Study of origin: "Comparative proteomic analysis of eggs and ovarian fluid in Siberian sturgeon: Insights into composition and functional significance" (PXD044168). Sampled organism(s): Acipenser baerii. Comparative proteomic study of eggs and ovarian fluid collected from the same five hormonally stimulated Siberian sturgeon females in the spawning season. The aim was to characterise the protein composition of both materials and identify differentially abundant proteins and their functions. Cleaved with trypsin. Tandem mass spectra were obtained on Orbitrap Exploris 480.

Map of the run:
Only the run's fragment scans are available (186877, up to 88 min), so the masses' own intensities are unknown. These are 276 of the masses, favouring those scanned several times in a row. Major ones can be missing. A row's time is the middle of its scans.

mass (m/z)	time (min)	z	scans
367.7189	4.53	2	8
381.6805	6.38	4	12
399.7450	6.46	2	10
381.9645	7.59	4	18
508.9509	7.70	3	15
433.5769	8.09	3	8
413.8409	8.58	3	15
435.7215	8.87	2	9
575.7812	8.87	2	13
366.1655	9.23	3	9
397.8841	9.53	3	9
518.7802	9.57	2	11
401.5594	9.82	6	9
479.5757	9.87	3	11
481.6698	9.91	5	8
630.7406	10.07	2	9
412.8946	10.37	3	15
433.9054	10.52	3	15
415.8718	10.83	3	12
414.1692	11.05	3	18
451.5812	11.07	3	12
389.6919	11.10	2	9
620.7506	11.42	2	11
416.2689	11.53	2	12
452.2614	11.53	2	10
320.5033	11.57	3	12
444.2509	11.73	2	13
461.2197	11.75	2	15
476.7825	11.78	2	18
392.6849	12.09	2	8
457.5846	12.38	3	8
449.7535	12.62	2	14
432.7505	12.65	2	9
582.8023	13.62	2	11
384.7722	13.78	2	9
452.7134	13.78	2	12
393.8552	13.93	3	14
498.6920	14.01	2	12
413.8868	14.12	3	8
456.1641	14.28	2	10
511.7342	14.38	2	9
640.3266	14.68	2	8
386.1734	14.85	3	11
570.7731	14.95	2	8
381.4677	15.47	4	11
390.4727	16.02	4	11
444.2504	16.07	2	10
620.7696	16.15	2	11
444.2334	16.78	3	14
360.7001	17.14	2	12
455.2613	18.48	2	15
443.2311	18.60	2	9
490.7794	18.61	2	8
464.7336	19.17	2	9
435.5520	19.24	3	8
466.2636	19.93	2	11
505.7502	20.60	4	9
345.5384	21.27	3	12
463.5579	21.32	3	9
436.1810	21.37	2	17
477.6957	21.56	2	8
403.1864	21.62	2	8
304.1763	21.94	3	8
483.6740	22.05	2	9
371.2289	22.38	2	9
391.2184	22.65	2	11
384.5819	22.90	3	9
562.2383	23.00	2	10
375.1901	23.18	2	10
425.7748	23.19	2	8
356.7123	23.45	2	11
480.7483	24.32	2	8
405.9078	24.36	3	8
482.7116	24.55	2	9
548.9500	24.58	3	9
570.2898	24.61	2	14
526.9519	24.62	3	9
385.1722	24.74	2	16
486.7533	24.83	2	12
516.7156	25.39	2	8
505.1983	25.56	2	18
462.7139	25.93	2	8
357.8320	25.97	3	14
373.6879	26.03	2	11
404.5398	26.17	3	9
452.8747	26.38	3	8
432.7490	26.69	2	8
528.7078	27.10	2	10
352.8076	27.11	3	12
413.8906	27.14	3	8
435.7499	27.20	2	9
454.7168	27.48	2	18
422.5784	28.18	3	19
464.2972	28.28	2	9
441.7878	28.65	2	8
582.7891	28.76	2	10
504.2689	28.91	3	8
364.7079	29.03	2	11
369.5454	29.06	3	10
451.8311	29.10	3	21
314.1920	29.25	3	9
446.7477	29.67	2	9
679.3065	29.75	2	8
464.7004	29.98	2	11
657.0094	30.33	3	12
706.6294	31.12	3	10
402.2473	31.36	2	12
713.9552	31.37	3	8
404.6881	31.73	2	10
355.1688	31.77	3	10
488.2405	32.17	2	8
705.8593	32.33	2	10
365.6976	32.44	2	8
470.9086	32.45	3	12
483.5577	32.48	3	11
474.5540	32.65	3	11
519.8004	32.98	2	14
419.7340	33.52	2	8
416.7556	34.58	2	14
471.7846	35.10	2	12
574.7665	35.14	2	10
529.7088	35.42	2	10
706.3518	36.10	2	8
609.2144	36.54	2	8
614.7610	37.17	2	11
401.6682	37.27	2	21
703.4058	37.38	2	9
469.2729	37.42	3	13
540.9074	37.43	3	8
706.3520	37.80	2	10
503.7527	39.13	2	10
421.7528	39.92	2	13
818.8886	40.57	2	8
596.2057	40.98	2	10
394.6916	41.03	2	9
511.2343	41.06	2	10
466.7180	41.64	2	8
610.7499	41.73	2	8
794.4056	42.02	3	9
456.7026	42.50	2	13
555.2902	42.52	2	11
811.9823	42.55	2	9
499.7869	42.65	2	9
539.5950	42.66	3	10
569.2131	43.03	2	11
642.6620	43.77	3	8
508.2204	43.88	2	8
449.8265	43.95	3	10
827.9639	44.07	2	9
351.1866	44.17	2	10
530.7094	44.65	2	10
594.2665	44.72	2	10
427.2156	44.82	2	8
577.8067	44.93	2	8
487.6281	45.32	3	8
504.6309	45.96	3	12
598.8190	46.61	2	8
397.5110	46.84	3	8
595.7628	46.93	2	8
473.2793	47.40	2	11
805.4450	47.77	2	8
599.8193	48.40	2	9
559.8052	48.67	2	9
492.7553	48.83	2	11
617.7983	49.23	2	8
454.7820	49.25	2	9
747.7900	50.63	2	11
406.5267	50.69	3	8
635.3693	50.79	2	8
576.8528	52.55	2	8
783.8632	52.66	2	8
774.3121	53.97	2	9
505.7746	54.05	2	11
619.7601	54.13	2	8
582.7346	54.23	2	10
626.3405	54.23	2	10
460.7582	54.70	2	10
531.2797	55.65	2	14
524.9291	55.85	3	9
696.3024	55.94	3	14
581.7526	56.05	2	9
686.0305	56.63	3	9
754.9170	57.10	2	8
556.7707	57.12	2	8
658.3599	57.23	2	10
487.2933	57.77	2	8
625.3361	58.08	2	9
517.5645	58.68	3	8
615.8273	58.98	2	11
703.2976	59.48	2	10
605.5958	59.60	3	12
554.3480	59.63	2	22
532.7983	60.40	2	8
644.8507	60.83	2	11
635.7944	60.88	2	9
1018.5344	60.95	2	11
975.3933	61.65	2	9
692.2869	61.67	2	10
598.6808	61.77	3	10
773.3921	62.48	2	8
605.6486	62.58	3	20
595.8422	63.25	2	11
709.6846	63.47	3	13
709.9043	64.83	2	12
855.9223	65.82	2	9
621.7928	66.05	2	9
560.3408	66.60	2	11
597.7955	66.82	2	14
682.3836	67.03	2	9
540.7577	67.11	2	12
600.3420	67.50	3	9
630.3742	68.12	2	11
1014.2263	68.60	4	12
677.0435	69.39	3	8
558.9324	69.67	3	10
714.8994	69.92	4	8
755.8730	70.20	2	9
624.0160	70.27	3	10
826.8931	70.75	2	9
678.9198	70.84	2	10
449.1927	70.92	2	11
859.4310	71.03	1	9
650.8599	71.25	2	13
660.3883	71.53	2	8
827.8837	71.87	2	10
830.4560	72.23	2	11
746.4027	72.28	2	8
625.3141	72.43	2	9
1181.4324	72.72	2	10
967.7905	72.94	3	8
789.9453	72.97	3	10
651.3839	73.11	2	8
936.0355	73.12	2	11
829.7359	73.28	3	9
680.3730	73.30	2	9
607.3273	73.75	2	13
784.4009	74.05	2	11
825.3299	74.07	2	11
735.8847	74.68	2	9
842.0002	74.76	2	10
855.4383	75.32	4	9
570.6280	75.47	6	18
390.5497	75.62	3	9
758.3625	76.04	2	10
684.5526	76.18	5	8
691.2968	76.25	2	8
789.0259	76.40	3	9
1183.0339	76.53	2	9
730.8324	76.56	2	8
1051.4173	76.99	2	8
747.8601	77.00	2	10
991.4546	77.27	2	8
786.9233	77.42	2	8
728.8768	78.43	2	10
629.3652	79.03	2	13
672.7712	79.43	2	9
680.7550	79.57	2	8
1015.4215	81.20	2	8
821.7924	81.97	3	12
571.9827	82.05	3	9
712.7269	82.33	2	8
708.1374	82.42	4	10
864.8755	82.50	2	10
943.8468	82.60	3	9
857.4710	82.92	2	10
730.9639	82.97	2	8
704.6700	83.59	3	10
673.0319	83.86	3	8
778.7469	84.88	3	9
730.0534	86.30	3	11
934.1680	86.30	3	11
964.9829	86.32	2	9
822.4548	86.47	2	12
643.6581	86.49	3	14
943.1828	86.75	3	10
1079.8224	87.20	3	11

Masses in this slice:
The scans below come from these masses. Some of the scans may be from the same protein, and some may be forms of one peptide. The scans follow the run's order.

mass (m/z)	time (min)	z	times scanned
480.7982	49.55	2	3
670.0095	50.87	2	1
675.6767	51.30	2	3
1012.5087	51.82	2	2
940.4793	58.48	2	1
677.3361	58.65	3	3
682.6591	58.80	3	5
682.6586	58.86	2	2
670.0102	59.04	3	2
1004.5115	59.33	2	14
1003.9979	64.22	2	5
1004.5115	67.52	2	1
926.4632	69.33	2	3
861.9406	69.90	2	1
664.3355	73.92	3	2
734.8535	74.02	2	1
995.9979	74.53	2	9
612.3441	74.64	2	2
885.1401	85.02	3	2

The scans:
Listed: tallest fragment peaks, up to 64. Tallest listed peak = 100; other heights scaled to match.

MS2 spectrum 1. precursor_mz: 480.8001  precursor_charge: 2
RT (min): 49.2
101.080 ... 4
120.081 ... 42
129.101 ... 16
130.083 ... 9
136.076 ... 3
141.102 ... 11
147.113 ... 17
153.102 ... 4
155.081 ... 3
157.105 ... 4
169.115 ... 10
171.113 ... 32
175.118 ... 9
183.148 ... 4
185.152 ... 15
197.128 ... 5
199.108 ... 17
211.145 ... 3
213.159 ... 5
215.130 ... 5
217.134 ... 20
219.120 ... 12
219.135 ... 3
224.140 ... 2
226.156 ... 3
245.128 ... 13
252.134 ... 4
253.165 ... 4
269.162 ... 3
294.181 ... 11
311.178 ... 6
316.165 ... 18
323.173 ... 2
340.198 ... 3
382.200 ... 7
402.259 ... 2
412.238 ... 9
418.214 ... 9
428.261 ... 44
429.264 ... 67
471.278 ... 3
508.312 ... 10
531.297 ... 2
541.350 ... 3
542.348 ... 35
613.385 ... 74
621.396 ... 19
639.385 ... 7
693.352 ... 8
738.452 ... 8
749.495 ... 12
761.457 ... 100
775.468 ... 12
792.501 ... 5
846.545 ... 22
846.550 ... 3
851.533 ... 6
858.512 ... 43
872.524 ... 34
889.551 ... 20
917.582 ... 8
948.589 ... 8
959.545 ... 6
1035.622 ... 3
Matched peaks: y1 at 147.11, y2 at 294.18, y4 at 508.31, y5 at 621.40, y6 at 792.50, y7 at 889.55, b3 at 340.20, y1-H2O at 129.10, y6-NH3 at 775.47, y7-NH3 at 872.52, b3-NH3 at 323.17, a2 at 141.10, imm(F) at 120.08
Candidates:
1. APK(+43.01)ITLFK (0.45)
2. APK(+43.01)LTLFK (0.45)
The sequence fits with Ile and with Leu.
From: Vitellogenin (E1AW13, Acipenser baerii)

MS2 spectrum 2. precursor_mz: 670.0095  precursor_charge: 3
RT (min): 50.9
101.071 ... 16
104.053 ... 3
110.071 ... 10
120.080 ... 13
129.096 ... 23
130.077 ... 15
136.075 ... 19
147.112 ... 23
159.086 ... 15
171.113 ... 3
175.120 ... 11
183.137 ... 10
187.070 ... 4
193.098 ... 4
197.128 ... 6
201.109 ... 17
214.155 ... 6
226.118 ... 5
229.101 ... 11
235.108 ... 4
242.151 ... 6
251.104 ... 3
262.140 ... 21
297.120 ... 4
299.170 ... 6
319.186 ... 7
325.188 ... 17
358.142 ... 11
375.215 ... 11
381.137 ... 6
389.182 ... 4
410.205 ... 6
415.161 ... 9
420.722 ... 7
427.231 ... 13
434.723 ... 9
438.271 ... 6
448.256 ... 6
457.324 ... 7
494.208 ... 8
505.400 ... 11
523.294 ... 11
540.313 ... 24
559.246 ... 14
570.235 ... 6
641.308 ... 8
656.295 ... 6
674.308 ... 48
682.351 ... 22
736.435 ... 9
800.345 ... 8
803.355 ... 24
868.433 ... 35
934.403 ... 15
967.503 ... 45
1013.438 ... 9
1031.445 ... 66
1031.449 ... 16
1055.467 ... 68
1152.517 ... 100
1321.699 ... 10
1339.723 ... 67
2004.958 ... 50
Matched peaks: y1 at 175.12, y6 at 674.31, y7 at 803.36, y8 at 934.40, y9 at 1031.45, b3 at 299.17, b4 at 427.23, b5 at 540.31, b7 at 736.44, y5-H2O at 559.25, y6-H2O at 656.30, y9-H2O at 1013.44, b4-NH3 at 410.21, b5-NH3 at 523.29, a1 at 101.07, int(PVQ) at 325.19, int(PME) at 358.14, int(VQIP) at 438.27, imm(M) at 104.05
Candidates:
1. QAVQIPVQIPMEPSDAER (0.99)
From: Vitellogenin (E1AW13, Acipenser baerii)

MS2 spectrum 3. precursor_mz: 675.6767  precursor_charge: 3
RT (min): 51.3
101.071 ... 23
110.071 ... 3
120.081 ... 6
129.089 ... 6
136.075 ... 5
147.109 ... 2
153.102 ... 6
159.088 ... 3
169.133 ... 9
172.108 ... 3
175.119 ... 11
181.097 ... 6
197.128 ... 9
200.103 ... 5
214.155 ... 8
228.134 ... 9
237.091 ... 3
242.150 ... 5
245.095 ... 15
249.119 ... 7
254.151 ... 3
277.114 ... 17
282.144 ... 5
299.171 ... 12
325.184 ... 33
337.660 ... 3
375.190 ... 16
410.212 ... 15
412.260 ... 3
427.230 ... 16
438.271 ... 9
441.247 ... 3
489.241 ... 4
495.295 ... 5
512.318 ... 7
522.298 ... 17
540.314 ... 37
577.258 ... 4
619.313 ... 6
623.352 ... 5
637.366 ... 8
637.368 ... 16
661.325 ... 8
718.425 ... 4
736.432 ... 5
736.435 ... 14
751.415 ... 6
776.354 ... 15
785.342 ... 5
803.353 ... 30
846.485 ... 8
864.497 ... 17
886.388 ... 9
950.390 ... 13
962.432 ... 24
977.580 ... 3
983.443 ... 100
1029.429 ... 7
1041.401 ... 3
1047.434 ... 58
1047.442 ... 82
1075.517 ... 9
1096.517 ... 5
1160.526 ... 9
Matched peaks: y1 at 175.12, y5 at 577.26, y6(2+) at 337.66, y7 at 803.35, y8 at 950.39, y9 at 1047.44, y10 at 1160.53, b2 at 200.10, b3 at 299.17, b4 at 427.23, b5 at 540.31, b6 at 637.37, b7 at 736.44, b8 at 864.50, b9 at 977.58, y7-H2O at 785.34, y8-CH4SO at 886.39, y9-CH4SO at 983.44, y9-H2O at 1029.43, b3-NH3 at 282.14, b5-H2O at 522.30, b7-H2O at 718.43, b8-H2O at 846.49, a1 at 101.07, a2 at 172.11, a5 at 512.32, int(PV-CO) at 169.13, int(PV) at 197.13, int(QI-CO) at 214.16, int(VQ) at 228.13, int(QI) at 242.15, int(PM(+15.99)) at 245.10, int(PVQ) at 325.18, int(VQIP) at 438.27
Candidates:
1. QAVQIPVQIPM(+15.99)EPSDAER as its M+1 isotope (0.99)
From: Vitellogenin (E1AW13, Acipenser baerii)

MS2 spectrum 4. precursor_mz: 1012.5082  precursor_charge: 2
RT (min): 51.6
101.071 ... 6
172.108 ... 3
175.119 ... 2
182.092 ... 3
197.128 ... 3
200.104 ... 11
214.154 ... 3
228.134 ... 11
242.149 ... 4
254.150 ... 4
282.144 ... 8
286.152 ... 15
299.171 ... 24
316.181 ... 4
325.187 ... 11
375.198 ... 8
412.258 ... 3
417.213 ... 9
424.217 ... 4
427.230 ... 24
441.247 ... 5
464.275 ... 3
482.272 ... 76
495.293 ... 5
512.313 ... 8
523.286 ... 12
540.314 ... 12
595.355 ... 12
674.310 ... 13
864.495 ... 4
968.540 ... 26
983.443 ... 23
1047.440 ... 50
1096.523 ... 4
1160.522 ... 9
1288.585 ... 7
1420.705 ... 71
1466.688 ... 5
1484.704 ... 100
Against scan 2, the neutral mass is about 16.00 Da heavier. The peaks in common include scan 2's b3, b4, b5, y1 and y6. Shifted by that mass: that scan's y9 to 1047.44.
Matched peaks: y1 at 175.12, y3 at 375.20, y6 at 674.31, y9 at 1047.44, y10 at 1160.52, y11 at 1288.59, y13 at 1484.70, b2 at 200.10, b3 at 299.17, b4 at 427.23, b5 at 540.31, b8 at 864.50, y2-H2O at 286.15, y9-CH4SO at 983.44, y10-CH4SO at 1096.52, y13-CH4SO at 1420.71, y13-H2O at 1466.69, b2-H2O at 182.09, b3-NH3 at 282.14, b5-NH3 at 523.29, a1 at 101.07, a2 at 172.11, int(PV) at 197.13, int(QI-CO) at 214.15, int(VQ) at 228.13, int(QI) at 242.15, int(PVQ) at 325.19, int(AVQI) at 412.26
Candidates:
1. QAVQIPVQIPM(+15.99)EPSDAER (0.99)
From: Vitellogenin (E1AW13, Acipenser baerii)

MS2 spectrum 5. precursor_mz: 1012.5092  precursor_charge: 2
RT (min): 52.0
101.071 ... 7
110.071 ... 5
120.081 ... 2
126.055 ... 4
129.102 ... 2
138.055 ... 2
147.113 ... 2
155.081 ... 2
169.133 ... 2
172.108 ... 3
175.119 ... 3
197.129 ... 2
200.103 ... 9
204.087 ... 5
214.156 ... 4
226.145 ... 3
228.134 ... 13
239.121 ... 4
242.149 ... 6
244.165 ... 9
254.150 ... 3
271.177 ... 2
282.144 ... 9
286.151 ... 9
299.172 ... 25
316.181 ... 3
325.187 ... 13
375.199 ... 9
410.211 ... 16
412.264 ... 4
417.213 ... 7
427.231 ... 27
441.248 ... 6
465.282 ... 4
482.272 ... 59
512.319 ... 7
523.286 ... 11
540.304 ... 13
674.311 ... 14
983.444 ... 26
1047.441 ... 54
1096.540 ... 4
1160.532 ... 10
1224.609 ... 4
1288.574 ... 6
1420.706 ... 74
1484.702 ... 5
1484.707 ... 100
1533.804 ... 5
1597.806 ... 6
The same precursor as scan 4 and at about the same time. Shared peaks include that scan's b4, y1, y3, y6, y9, y10, y11 and y13.
Matched peaks: y1 at 175.12, y3 at 375.20, y6 at 674.31, y9 at 1047.44, y10 at 1160.53, y11 at 1288.57, y13 at 1484.71, b2 at 200.10, b3 at 299.17, b4 at 427.23, y2-H2O at 286.15, y9-CH4SO at 983.44, y13-CH4SO at 1420.71, b3-NH3 at 282.14, b5-NH3 at 523.29, a1 at 101.07, a2 at 172.11, a3 at 271.18, int(PV-CO) at 169.13, int(PV) at 197.13, int(QI-CO) at 214.16, int(VQ) at 228.13, int(QI) at 242.15, int(PVQ) at 325.19
Candidates:
1. QAVQIPVQIPM(+15.99)EPSDAER (0.99)
From: Vitellogenin (E1AW13, Acipenser baerii)

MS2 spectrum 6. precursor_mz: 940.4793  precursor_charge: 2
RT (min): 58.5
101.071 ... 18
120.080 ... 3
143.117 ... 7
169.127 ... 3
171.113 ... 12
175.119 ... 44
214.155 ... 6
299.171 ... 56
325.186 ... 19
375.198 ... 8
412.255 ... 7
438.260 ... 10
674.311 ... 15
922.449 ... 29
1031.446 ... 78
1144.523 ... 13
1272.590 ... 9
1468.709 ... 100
Against scan 2, this peptide measures about 128.06 Da lighter. The peaks in common include that scan's y1, y6 and y9. Shifted by that mass: that scan's b3 to 171.11 (b2 here), b4 to 299.17 (b3 here), b5 to 412.26 (b4 here).
Matched peaks: y1 at 175.12, y3 at 375.20, y6 at 674.31, y9 at 1031.45, y10 at 1144.52, y11 at 1272.59, y13 at 1468.71, b2 at 171.11, b3 at 299.17, b4 at 412.26, a2 at 143.12, int(PVQ) at 325.19, imm(Q) at 101.07
Candidates:
1. AVQIPVQIPMEPSDAER (0.99)
From: Vitellogenin (E1AW13, Acipenser baerii)

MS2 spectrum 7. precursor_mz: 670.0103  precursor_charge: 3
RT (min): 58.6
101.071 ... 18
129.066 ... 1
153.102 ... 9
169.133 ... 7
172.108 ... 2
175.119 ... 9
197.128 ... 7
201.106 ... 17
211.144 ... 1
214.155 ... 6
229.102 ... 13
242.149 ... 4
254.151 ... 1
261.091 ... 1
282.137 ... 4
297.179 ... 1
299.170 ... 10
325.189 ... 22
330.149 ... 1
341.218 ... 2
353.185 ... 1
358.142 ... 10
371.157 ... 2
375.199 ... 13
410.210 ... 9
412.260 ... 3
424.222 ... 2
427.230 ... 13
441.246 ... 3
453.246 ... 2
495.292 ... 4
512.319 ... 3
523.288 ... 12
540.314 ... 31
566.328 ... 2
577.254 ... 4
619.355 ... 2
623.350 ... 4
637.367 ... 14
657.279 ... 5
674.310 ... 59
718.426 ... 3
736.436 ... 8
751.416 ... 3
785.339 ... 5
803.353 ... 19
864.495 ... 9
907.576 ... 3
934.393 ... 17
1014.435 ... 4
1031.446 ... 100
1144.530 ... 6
The same precursor as scan 2, but 8 min later. The peaks in common include that scan's b4, b5, b7, y1, y6, y7, y8 and y9.
Matched peaks: y1 at 175.12, y3 at 375.20, y5 at 577.25, y6 at 674.31, y7 at 803.35, y8 at 934.39, y9 at 1031.45, y10 at 1144.53, b3 at 299.17, b4 at 427.23, b5 at 540.31, b6 at 637.37, b7 at 736.44, b8 at 864.50, y6-NH3 at 657.28, y7-H2O at 785.34, b5-NH3 at 523.29, b6-H2O at 619.36, b7-H2O at 718.43, a1 at 101.07, a2 at 172.11, a5 at 512.32, int(PV-CO) at 169.13, int(PV) at 197.13, int(PM-CO) at 201.11, int(IP) at 211.14, int(QI-CO) at 214.16, int(PM) at 229.10, int(QI) at 242.15, int(ME) at 261.09, int(PVQ) at 325.19, int(VQI) at 341.22, int(PME) at 358.14, int(PSDA) at 371.16
Candidates:
1. QAVQIPVQIPMEPSDAER (0.99)
From: Vitellogenin (E1AW13, Acipenser baerii)

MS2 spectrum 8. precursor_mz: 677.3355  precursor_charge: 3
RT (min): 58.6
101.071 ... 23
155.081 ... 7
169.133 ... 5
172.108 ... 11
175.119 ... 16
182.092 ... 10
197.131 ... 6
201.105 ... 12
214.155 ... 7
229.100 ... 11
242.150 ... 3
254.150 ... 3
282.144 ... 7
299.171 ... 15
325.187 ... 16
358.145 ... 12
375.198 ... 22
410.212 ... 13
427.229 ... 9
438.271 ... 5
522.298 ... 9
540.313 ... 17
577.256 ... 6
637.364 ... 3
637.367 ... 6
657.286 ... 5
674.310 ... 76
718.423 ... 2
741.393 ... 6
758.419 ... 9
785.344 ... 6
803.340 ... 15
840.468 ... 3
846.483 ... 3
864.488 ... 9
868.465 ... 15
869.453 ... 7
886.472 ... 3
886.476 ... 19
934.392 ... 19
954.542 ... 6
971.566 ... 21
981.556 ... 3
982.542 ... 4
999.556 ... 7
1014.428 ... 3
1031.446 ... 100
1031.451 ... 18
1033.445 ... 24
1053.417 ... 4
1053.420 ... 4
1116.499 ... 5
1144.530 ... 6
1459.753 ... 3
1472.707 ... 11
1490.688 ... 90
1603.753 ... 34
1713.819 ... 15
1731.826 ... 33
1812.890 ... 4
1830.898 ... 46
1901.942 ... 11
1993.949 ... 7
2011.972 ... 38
Matched peaks: no assignments
Candidates: no peptide assigned

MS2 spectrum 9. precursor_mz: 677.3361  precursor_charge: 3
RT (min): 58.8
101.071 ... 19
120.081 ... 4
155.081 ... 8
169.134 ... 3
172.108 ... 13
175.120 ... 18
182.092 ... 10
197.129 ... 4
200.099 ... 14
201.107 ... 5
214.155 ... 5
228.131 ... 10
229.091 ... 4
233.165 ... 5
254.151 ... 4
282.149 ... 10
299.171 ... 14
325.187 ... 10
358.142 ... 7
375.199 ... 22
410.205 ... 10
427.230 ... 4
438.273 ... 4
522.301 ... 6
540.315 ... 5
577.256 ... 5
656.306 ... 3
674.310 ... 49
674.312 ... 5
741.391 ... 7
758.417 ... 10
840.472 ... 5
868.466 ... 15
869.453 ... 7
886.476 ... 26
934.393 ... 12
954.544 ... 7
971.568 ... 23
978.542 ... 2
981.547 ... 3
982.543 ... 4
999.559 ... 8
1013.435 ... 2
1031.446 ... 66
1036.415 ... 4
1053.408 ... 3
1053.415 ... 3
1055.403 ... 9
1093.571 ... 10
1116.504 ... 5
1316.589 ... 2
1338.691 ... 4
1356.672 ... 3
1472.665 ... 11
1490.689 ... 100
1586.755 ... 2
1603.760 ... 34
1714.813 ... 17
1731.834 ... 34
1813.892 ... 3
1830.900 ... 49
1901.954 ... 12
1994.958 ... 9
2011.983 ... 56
Matched peaks: no assignments
Candidates: no peptide assigned

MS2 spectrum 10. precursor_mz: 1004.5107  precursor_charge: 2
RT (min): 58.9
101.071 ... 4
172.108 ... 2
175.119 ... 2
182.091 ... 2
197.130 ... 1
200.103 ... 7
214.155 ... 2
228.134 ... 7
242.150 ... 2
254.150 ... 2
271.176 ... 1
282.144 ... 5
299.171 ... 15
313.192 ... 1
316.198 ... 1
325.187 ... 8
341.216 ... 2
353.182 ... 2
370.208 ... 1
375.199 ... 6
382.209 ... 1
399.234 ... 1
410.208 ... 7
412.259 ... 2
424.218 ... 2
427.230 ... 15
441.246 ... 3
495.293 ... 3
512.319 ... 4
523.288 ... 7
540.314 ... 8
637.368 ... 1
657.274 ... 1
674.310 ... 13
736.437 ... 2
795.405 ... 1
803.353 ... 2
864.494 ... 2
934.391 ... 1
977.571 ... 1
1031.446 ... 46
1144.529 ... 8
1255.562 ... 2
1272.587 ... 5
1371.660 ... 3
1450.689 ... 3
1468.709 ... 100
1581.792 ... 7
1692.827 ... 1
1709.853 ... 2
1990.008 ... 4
The same neutral mass as scan 2, at another charge, but 8 min later. Recurring here: scan 2's b4, b5, b7, y1, y6, y7, y8 and y9.
Matched peaks: y1 at 175.12, y3 at 375.20, y6 at 674.31, y7 at 803.35, y8 at 934.39, y9 at 1031.45, y10 at 1144.53, y11 at 1272.59, y12 at 1371.66, y13 at 1468.71, y14 at 1581.79, y15 at 1709.85, b2 at 200.10, b3 at 299.17, b4 at 427.23, b5 at 540.31, b6 at 637.37, b7 at 736.44, b8 at 864.49, b9 at 977.57, y11-NH3 at 1255.56, y13-H2O at 1450.69, y15-NH3 at 1692.83, b2-H2O at 182.09, b3-NH3 at 282.14, b4-NH3 at 410.21, b5-NH3 at 523.29, a1 at 101.07, a2 at 172.11, a3 at 271.18, a4 at 399.23, a5 at 512.32, int(PV) at 197.13, int(QI-CO) at 214.16, int(VQ) at 228.13, int(QI) at 242.15, int(PVQ) at 325.19, int(VQI) at 341.22
Candidates:
1. QAVQIPVQIPMEPSDAER (0.99)
From: Vitellogenin (E1AW13, Acipenser baerii)

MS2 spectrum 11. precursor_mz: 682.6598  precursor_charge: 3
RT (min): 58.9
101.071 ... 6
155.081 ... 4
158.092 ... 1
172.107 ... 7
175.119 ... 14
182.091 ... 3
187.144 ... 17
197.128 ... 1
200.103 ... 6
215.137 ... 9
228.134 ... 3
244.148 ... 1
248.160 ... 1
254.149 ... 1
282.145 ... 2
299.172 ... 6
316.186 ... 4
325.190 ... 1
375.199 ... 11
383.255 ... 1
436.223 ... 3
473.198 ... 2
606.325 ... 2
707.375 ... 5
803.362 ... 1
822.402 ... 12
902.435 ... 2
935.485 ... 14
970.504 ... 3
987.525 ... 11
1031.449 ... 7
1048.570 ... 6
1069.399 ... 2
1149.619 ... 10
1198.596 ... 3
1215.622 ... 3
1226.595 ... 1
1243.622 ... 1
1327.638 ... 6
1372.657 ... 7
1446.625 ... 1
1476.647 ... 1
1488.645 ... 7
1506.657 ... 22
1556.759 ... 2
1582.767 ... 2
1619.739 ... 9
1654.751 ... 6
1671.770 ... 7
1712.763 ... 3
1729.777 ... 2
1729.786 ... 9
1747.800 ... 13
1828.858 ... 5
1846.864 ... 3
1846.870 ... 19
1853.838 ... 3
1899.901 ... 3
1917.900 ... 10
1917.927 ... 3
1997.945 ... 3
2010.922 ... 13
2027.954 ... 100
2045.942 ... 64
Matched peaks: no assignments
Candidates: no peptide assigned

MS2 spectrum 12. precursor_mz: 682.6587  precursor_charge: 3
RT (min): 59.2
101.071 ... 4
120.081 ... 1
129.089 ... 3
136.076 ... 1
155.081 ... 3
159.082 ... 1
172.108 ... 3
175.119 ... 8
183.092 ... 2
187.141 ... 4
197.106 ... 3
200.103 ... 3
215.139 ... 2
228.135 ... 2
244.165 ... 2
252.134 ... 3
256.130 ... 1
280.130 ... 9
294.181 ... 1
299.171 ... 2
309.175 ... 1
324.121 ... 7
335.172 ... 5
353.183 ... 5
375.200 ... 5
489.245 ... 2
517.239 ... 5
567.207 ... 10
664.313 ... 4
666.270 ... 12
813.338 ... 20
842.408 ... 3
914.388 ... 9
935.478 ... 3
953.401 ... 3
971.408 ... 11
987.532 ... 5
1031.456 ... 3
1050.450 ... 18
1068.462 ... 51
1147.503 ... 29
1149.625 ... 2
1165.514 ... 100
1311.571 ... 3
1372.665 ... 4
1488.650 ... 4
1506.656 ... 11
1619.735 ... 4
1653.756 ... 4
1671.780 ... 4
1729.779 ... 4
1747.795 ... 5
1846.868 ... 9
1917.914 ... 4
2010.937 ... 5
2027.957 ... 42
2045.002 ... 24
Matched peaks: y1 at 175.12, y3 at 375.20, y13 at 1506.66, y14 at 1619.74, y15 at 1747.80, y16 at 1846.87, y17 at 1917.91, b2 at 200.10, b3 at 299.17, b12 at 1372.67, b15 at 1671.78, y5-H2O(2+) at 280.13, y13-H2O at 1488.65, y15-H2O at 1729.78, b15-H2O at 1653.76, a1 at 101.07, a2 at 172.11
Candidates:
1. QAVQIPVQIPMEPSDAER with a calcium ion in place of two protons (+37.947 Da) (unlocalised) (0.25)
From: Vitellogenin (E1AW13, Acipenser baerii), if the peptide is right

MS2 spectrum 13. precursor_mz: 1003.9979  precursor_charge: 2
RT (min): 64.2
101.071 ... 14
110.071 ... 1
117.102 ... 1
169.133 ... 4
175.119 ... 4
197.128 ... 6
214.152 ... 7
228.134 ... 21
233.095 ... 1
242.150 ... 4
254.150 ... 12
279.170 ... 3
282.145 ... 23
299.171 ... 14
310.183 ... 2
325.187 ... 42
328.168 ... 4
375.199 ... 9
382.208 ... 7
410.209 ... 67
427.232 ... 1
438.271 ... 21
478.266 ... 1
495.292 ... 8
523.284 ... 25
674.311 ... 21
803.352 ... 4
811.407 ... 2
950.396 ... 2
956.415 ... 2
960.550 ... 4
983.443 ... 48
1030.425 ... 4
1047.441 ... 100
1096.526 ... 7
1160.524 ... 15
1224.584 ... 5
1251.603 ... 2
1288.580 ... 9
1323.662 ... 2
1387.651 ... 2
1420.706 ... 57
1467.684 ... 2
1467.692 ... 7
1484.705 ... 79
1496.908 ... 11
Compared with scan 4, the neutral mass is about 17.02 Da lighter. The peaks in common include scan 4's y1, y3, y6, y9, y10, y11 and y13. Moved by the same mass: scan 4's b3 to 282.15, b5 to 523.28.
Matched peaks: y1 at 175.12, y3 at 375.20, y6 at 674.31, y7 at 803.35, y8 at 950.40, y9 at 1047.44, y10 at 1160.52, y11 at 1288.58, y12 at 1387.65, y13 at 1484.71, b3 at 282.15, b5 at 523.28, b9 at 960.55, y9-CH4SO at 983.44, y10-CH4SO at 1096.53, y11-CH4SO at 1224.58, y12-CH4SO at 1323.66, y13-CH4SO at 1420.71, y13-NH3 at 1467.68, a3 at 254.15, a5 at 495.29, int(PV-CO) at 169.13, int(PV) at 197.13, int(VQ) at 228.13, int(QI) at 242.15, int(AVQ) at 299.17, int(PVQ) at 325.19, int(VQIP) at 438.27, imm(Q) at 101.07
Candidates:
1. (-17.03)-QAVQIPVQIPM(+15.99)EPSDAER (0.99)
From: Vitellogenin (E1AW13, Acipenser baerii)

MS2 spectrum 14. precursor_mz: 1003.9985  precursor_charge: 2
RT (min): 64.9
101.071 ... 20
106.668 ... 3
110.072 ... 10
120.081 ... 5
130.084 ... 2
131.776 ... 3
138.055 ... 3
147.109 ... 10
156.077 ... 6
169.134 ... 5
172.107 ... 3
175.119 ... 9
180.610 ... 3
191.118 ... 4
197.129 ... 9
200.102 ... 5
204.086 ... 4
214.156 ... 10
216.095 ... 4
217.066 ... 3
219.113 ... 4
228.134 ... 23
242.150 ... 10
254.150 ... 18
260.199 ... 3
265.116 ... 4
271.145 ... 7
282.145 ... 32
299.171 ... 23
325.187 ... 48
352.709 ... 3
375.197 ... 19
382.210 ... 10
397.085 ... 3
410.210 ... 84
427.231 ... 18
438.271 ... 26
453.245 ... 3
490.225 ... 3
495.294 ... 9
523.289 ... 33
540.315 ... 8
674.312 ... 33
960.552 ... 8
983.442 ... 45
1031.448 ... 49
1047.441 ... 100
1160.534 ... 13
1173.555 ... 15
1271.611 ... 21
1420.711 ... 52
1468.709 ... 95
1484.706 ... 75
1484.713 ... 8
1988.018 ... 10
Same precursor as scan 13. The peaks in common include scan 13's b5, b9, y1, y3, y6, y9, y10 and y13.
Matched peaks: y1 at 175.12, y3 at 375.20, y4 at 490.23, y6 at 674.31, y9 at 1047.44, y10 at 1160.53, y13 at 1484.71, b3 at 282.15, b5 at 523.29, b9 at 960.55, y9-CH4SO at 983.44, y13-CH4SO at 1420.71, b3-NH3 at 265.12, a3 at 254.15, a5 at 495.29, int(PV-CO) at 169.13, int(PV) at 197.13, int(QI-CO) at 214.16, int(VQ) at 228.13, int(QI) at 242.15, int(AVQ) at 299.17, int(PVQ) at 325.19, int(VQIP) at 438.27, imm(Q) at 101.07
Candidates:
1. (-17.03)-QAVQIPVQIPM(+15.99)EPSDAER (0.99)
From: Vitellogenin (E1AW13, Acipenser baerii)

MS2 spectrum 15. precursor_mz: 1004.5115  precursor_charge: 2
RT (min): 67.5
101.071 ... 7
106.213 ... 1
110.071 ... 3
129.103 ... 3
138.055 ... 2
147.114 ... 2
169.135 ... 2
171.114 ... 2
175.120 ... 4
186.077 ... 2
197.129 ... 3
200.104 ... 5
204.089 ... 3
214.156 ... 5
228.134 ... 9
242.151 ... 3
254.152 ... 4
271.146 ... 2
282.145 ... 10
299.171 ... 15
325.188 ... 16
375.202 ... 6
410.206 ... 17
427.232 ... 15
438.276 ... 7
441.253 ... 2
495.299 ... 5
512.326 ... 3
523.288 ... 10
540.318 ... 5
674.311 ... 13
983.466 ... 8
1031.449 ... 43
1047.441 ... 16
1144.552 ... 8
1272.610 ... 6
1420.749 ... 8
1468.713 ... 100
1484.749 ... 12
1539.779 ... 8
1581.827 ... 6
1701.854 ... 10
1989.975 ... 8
The same neutral mass as scan 7, in a different charge state, but 9 min later. Recurring here: scan 7's b3, b4, b5, y1, y3, y6, y9 and y10.
Matched peaks: y1 at 175.12, y3 at 375.20, y6 at 674.31, y9 at 1031.45, y10 at 1144.55, y11 at 1272.61, y13 at 1468.71, b2 at 200.10, b3 at 299.17, b4 at 427.23, b5 at 540.32, b3-NH3 at 282.15, b4-NH3 at 410.21, b5-NH3 at 523.29, a1 at 101.07, a5 at 512.33, int(PV-CO) at 169.14, int(AV) at 171.11, int(PV) at 197.13, int(QI-CO) at 214.16, int(VQ) at 228.13, int(QI) at 242.15, int(PVQ) at 325.19, int(VQIP) at 438.28
Candidates:
1. QAVQIPVQIPMEPSDAER (0.99)
From: Vitellogenin (E1AW13, Acipenser baerii)

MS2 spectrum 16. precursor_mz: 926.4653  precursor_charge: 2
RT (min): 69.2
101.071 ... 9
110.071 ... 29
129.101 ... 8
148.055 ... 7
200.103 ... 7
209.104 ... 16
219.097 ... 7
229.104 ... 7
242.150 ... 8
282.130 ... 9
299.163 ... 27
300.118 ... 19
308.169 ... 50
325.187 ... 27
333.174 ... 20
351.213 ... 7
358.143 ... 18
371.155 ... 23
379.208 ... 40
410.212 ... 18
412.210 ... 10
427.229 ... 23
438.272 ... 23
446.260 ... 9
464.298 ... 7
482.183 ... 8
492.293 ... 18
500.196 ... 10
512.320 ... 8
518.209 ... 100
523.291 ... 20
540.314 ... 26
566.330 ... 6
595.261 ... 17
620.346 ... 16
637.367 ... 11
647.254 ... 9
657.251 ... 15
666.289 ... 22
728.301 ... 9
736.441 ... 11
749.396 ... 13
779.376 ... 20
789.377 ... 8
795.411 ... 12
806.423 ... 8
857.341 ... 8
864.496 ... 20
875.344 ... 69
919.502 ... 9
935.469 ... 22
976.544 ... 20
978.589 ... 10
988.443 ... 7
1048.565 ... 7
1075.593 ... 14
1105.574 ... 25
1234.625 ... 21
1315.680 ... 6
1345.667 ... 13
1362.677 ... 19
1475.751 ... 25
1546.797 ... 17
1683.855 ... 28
Compared with scan 2, the neutral mass is about 156.09 Da lighter. Shared peaks include scan 2's b4, b5 and b7. Shifted by that mass: scan 2's y6 to 518.21 (y5 here), y7 to 647.25 (y6 here), y9 to 875.34 (y8 here).
Matched peaks: y2 at 219.10, y5 at 518.21, y6 at 647.25, y8 at 875.34, b2 at 200.10, b4 at 427.23, b5 at 540.31, b6 at 637.37, b7 at 736.44, b8 at 864.50, y5-H2O at 500.20, y8-H2O at 857.34, b5-NH3 at 523.29, b6-NH3 at 620.35, a1 at 101.07, a5 at 512.32, int(PSD) at 300.12, int(PVQ) at 325.19, int(PME) at 358.14, int(PSDA) at 371.16, int(VQIP) at 438.27, int(PMEPSD) at 657.25
Candidates:
1. QAVQIPVQIPMEPSDAE (0.99)
From: Vitellogenin (E1AW13, Acipenser baerii)

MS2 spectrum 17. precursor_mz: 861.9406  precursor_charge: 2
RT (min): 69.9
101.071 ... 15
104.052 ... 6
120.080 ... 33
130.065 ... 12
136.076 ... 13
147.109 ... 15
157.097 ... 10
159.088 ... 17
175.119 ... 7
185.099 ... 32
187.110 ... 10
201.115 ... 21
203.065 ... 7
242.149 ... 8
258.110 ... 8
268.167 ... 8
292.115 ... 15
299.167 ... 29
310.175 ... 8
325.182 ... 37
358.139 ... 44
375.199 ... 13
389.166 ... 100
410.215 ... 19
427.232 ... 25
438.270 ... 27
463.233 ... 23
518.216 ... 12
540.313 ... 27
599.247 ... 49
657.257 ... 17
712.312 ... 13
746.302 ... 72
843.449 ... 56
Relative to scan 16, this peptide measures about 129.05 Da lighter. The peaks in common include that scan's b4 and b5. Shifted by that mass: that scan's y5 to 389.17 (y4 here), y6 to 518.22 (y5 here), y8 to 746.30 (y7 here).
Matched peaks: y3 at 292.12, y4 at 389.17, y5 at 518.22, y7 at 746.30, b3 at 299.17, b4 at 427.23, b5 at 540.31, a1 at 101.07, int(VQIP) at 438.27, int(PMEPSD) at 657.26, imm(M) at 104.05
Candidates:
1. QAVQIPVQIPMEPSDA (0.90)
From: Vitellogenin (E1AW13, Acipenser baerii)

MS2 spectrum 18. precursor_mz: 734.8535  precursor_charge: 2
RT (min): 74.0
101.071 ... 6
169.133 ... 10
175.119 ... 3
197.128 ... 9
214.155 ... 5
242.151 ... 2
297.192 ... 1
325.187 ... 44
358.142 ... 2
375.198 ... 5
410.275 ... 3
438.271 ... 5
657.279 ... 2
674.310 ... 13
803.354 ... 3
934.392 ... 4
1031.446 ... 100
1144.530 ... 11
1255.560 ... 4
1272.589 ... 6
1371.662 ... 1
Compared with scan 6, this peptide measures about 411.25 Da lighter. The peaks in common include that scan's y1, y3, y6, y9, y10 and y11.
Matched peaks: y1 at 175.12, y3 at 375.20, y6 at 674.31, y7 at 803.35, y8 at 934.39, y9 at 1031.45, y10 at 1144.53, y11 at 1272.59, y12 at 1371.66, b2 at 197.13, b3 at 325.19, b4 at 438.27, y6-NH3 at 657.28, y11-NH3 at 1255.56, a2 at 169.13, a3 at 297.19, a4 at 410.28, int(QI-CO) at 214.16, int(QI) at 242.15, int(PME) at 358.14, imm(Q) at 101.07
Candidates:
1. PVQIPMEPSDAER (0.90)
From: Vitellogenin (E1AW13, Acipenser baerii)

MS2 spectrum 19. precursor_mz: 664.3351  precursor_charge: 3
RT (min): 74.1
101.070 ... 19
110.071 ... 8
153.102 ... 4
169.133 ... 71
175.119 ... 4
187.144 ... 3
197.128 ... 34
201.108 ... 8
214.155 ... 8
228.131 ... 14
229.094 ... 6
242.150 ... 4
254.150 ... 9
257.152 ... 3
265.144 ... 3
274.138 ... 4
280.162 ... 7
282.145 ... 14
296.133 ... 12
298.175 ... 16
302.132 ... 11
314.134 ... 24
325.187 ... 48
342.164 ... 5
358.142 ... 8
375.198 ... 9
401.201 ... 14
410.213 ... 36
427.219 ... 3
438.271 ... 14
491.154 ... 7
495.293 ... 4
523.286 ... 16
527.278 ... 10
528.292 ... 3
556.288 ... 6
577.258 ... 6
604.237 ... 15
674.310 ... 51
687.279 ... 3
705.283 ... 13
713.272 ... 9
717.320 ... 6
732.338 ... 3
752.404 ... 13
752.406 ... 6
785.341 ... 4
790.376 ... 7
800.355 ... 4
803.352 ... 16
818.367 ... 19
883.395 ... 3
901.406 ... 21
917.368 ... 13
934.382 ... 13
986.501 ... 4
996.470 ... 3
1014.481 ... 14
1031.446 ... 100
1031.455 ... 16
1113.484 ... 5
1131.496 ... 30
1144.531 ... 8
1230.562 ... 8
Relative to scan 13, the neutral mass is about 16.00 Da lighter. Shared peaks include that scan's b3, b5, y1, y3, y6 and y7. Moved by the same mass: that scan's y9 to 1031.45, y10 to 1144.53.
Matched peaks: y1 at 175.12, y3 at 375.20, y5 at 577.26, y6 at 674.31, y7 at 803.35, y9 at 1031.45, y10 at 1144.53, b3 at 282.15, b5 at 523.29, y7-H2O at 785.34, y8-NH3 at 917.37, a3 at 254.15, a5 at 495.29, int(EPS) at 314.13, int(PVQ) at 325.19, int(PME) at 358.14, int(VQIP) at 438.27, imm(Q) at 101.07
Candidates:
1. (-17.03)-QAVQIPVQIPMEPSDAER (0.99)
From: Vitellogenin (E1AW13, Acipenser baerii)

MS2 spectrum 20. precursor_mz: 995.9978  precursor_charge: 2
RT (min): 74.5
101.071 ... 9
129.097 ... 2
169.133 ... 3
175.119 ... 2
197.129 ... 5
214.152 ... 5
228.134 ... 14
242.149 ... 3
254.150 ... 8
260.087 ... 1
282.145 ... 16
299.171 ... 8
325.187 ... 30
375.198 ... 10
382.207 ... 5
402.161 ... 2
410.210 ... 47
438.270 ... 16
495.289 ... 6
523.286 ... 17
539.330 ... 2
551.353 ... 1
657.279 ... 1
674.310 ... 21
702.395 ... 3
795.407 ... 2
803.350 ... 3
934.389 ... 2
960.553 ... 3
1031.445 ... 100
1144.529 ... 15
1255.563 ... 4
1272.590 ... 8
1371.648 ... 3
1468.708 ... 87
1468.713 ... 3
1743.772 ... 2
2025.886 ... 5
Same neutral mass as scan 19, at another charge and at about the same time. The peaks in common include scan 19's b3, b5, y1, y3, y6, y7, y9 and y10.
Matched peaks: y1 at 175.12, y3 at 375.20, y6 at 674.31, y7 at 803.35, y8 at 934.39, y9 at 1031.45, y10 at 1144.53, y11 at 1272.59, y12 at 1371.65, y13 at 1468.71, b3 at 282.15, b5 at 523.29, b9 at 960.55, y6-NH3 at 657.28, y11-NH3 at 1255.56, a3 at 254.15, a5 at 495.29, int(PV-CO) at 169.13, int(PV) at 197.13, int(VQ) at 228.13, int(QI) at 242.15, int(AVQ) at 299.17, int(PVQ) at 325.19, int(VQIP) at 438.27, imm(Q) at 101.07
Candidates:
1. (-17.03)-QAVQIPVQIPMEPSDAER (0.99)
From: Vitellogenin (E1AW13, Acipenser baerii)

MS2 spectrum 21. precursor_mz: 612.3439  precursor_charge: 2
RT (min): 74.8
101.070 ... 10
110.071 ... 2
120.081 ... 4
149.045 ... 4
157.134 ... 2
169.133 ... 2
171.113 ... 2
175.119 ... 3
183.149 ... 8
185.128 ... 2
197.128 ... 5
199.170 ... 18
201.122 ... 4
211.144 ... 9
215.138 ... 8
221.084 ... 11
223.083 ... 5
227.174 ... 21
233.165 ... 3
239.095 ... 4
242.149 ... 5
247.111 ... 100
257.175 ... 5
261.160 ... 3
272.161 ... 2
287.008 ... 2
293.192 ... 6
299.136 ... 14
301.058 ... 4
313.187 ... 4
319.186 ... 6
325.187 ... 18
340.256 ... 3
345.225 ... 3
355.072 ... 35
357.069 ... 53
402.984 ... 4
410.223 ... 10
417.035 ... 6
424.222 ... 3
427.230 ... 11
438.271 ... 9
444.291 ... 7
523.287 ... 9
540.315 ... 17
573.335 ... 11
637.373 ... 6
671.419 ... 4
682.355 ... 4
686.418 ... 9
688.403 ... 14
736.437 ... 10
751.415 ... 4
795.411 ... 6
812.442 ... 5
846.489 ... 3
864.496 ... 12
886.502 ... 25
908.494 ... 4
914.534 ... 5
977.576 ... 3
Against scan 17, this peptide measures about 499.19 Da lighter. The peaks in common include scan 17's b4 and b5. Moved by the same mass: that scan's y7 to 247.11 (y2 here).
Matched peaks: y2 at 247.11, b4 at 427.23, b5 at 540.32, b6 at 637.37, b7 at 736.44, b8 at 864.50, b9 at 977.58, y8-NH3 at 908.49, b5-NH3 at 523.29, b8-H2O at 846.49, a1 at 101.07, int(PVQ) at 325.19, int(VQIP) at 438.27
Candidates:
1. QAVQIPVQIPM (0.98)
From: Vitellogenin (E1AW13, Acipenser baerii)

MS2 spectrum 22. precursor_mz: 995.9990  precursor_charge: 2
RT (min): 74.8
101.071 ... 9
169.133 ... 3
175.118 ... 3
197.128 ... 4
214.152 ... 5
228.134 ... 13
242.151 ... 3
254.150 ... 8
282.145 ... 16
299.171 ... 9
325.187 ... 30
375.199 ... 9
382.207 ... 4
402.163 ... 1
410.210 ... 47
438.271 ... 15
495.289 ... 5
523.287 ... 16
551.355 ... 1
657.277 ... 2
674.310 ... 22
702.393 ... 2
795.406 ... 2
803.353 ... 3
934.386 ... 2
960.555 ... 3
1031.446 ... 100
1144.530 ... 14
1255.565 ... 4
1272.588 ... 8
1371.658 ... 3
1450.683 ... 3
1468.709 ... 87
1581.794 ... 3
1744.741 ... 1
The same neutral mass as scan 19, in a different charge state. The peaks in common include scan 19's b3, b5, y1, y3, y6, y7, y9 and y10.
Matched peaks: y1 at 175.12, y3 at 375.20, y6 at 674.31, y7 at 803.35, y8 at 934.39, y9 at 1031.45, y10 at 1144.53, y11 at 1272.59, y12 at 1371.66, y13 at 1468.71, y14 at 1581.79, b3 at 282.15, b5 at 523.29, b9 at 960.56, y6-NH3 at 657.28, y11-NH3 at 1255.57, a3 at 254.15, a5 at 495.29, int(PV-CO) at 169.13, int(PV) at 197.13, int(VQ) at 228.13, int(QI) at 242.15, int(AVQ) at 299.17, int(PVQ) at 325.19, int(VQIP) at 438.27, imm(Q) at 101.07
Candidates:
1. (-17.03)-QAVQIPVQIPMEPSDAER (0.99)
From: Vitellogenin (E1AW13, Acipenser baerii)

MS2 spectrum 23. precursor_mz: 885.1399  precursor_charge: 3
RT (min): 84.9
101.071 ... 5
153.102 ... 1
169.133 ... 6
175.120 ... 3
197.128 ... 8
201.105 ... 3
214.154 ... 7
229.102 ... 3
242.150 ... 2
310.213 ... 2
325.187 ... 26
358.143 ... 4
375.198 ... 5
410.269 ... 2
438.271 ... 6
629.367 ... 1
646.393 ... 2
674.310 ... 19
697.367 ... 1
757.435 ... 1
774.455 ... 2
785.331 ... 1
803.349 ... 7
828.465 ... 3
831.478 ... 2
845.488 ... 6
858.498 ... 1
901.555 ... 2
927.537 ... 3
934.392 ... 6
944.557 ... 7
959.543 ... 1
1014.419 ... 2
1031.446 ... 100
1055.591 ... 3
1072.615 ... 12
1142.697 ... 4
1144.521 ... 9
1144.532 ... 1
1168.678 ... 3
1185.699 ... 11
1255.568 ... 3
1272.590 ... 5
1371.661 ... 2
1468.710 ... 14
Matched peaks: y1 at 175.12, y3 at 375.20, y6 at 674.31, y7 at 803.35, y8 at 934.39, y9 at 1031.45, y10 at 1144.53, y11 at 1272.59, y12 at 1371.66, y13 at 1468.71, b5 at 646.39, b6 at 774.46, b7 at 845.49, b8 at 944.56, b9 at 1072.62, b10 at 1185.70, y9-NH3 at 1014.42, y11-NH3 at 1255.57, b2-H2O at 197.13, b3-H2O at 310.21, b5-NH3 at 629.37, b7-NH3 at 828.47, b8-NH3 at 927.54, b9-NH3 at 1055.59, b10-NH3 at 1168.68, int(PM-CO) at 201.11, int(QI-CO) at 214.15, int(PM) at 229.10, int(QI) at 242.15, int(PVQ) at 325.19, int(PME) at 358.14, int(VQIP) at 438.27, imm(Q) at 101.07
Candidates:
1. ITLFK(+43.01)QAVQIPVQIPMEPSDAER (0.45)
2. LTLFK(+43.01)QAVQIPVQIPMEPSDAER (0.45)
The sequence fits with Ile and with Leu.
From: Vitellogenin (E1AW13, Acipenser baerii)

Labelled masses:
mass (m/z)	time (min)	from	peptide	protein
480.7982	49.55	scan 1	APK(+43.01)ITLFK (I or L uncertain)	Vitellogenin (E1AW13)
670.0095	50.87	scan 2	QAVQIPVQIPMEPSDAER	Vitellogenin (E1AW13)
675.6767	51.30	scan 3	QAVQIPVQIPM(+15.99)EPSDAER as its M+1 isotope	Vitellogenin (E1AW13)
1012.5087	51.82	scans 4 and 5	QAVQIPVQIPM(+15.99)EPSDAER	Vitellogenin (E1AW13)
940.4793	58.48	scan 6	AVQIPVQIPMEPSDAER	Vitellogenin (E1AW13)
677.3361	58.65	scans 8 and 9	unknown	-
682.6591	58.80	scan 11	unknown	-
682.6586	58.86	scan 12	QAVQIPVQIPMEPSDAER with a calcium ion in place of two protons (+37.947 Da) (unlocalised) (only a guess)	Vitellogenin (E1AW13), if the peptide is right
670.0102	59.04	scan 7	QAVQIPVQIPMEPSDAER	Vitellogenin (E1AW13)
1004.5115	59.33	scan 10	QAVQIPVQIPMEPSDAER	Vitellogenin (E1AW13)
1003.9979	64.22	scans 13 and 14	(-17.03)-QAVQIPVQIPM(+15.99)EPSDAER	Vitellogenin (E1AW13)
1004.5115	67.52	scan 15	QAVQIPVQIPMEPSDAER	Vitellogenin (E1AW13)
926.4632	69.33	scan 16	QAVQIPVQIPMEPSDAE	Vitellogenin (E1AW13)
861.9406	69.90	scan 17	QAVQIPVQIPMEPSDA	Vitellogenin (E1AW13)
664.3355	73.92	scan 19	(-17.03)-QAVQIPVQIPMEPSDAER	Vitellogenin (E1AW13)
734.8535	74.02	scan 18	PVQIPMEPSDAER	Vitellogenin (E1AW13)
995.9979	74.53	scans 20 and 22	(-17.03)-QAVQIPVQIPMEPSDAER	Vitellogenin (E1AW13)
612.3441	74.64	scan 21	QAVQIPVQIPM	Vitellogenin (E1AW13)
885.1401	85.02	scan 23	ITLFK(+43.01)QAVQIPVQIPMEPSDAER (I or L uncertain)	Vitellogenin (E1AW13)

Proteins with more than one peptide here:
- Scans 1, 2, 3, 4, 5, 6, 7, 10, 13, 14, 15, 16, 17, 18, 19, 20, 21, 22 and 23: 8 peptides of Vitellogenin (E1AW13, Acipenser baerii). These scans cover residues 1435-1460 of its 1669 residues. Scan 12 may belong here too.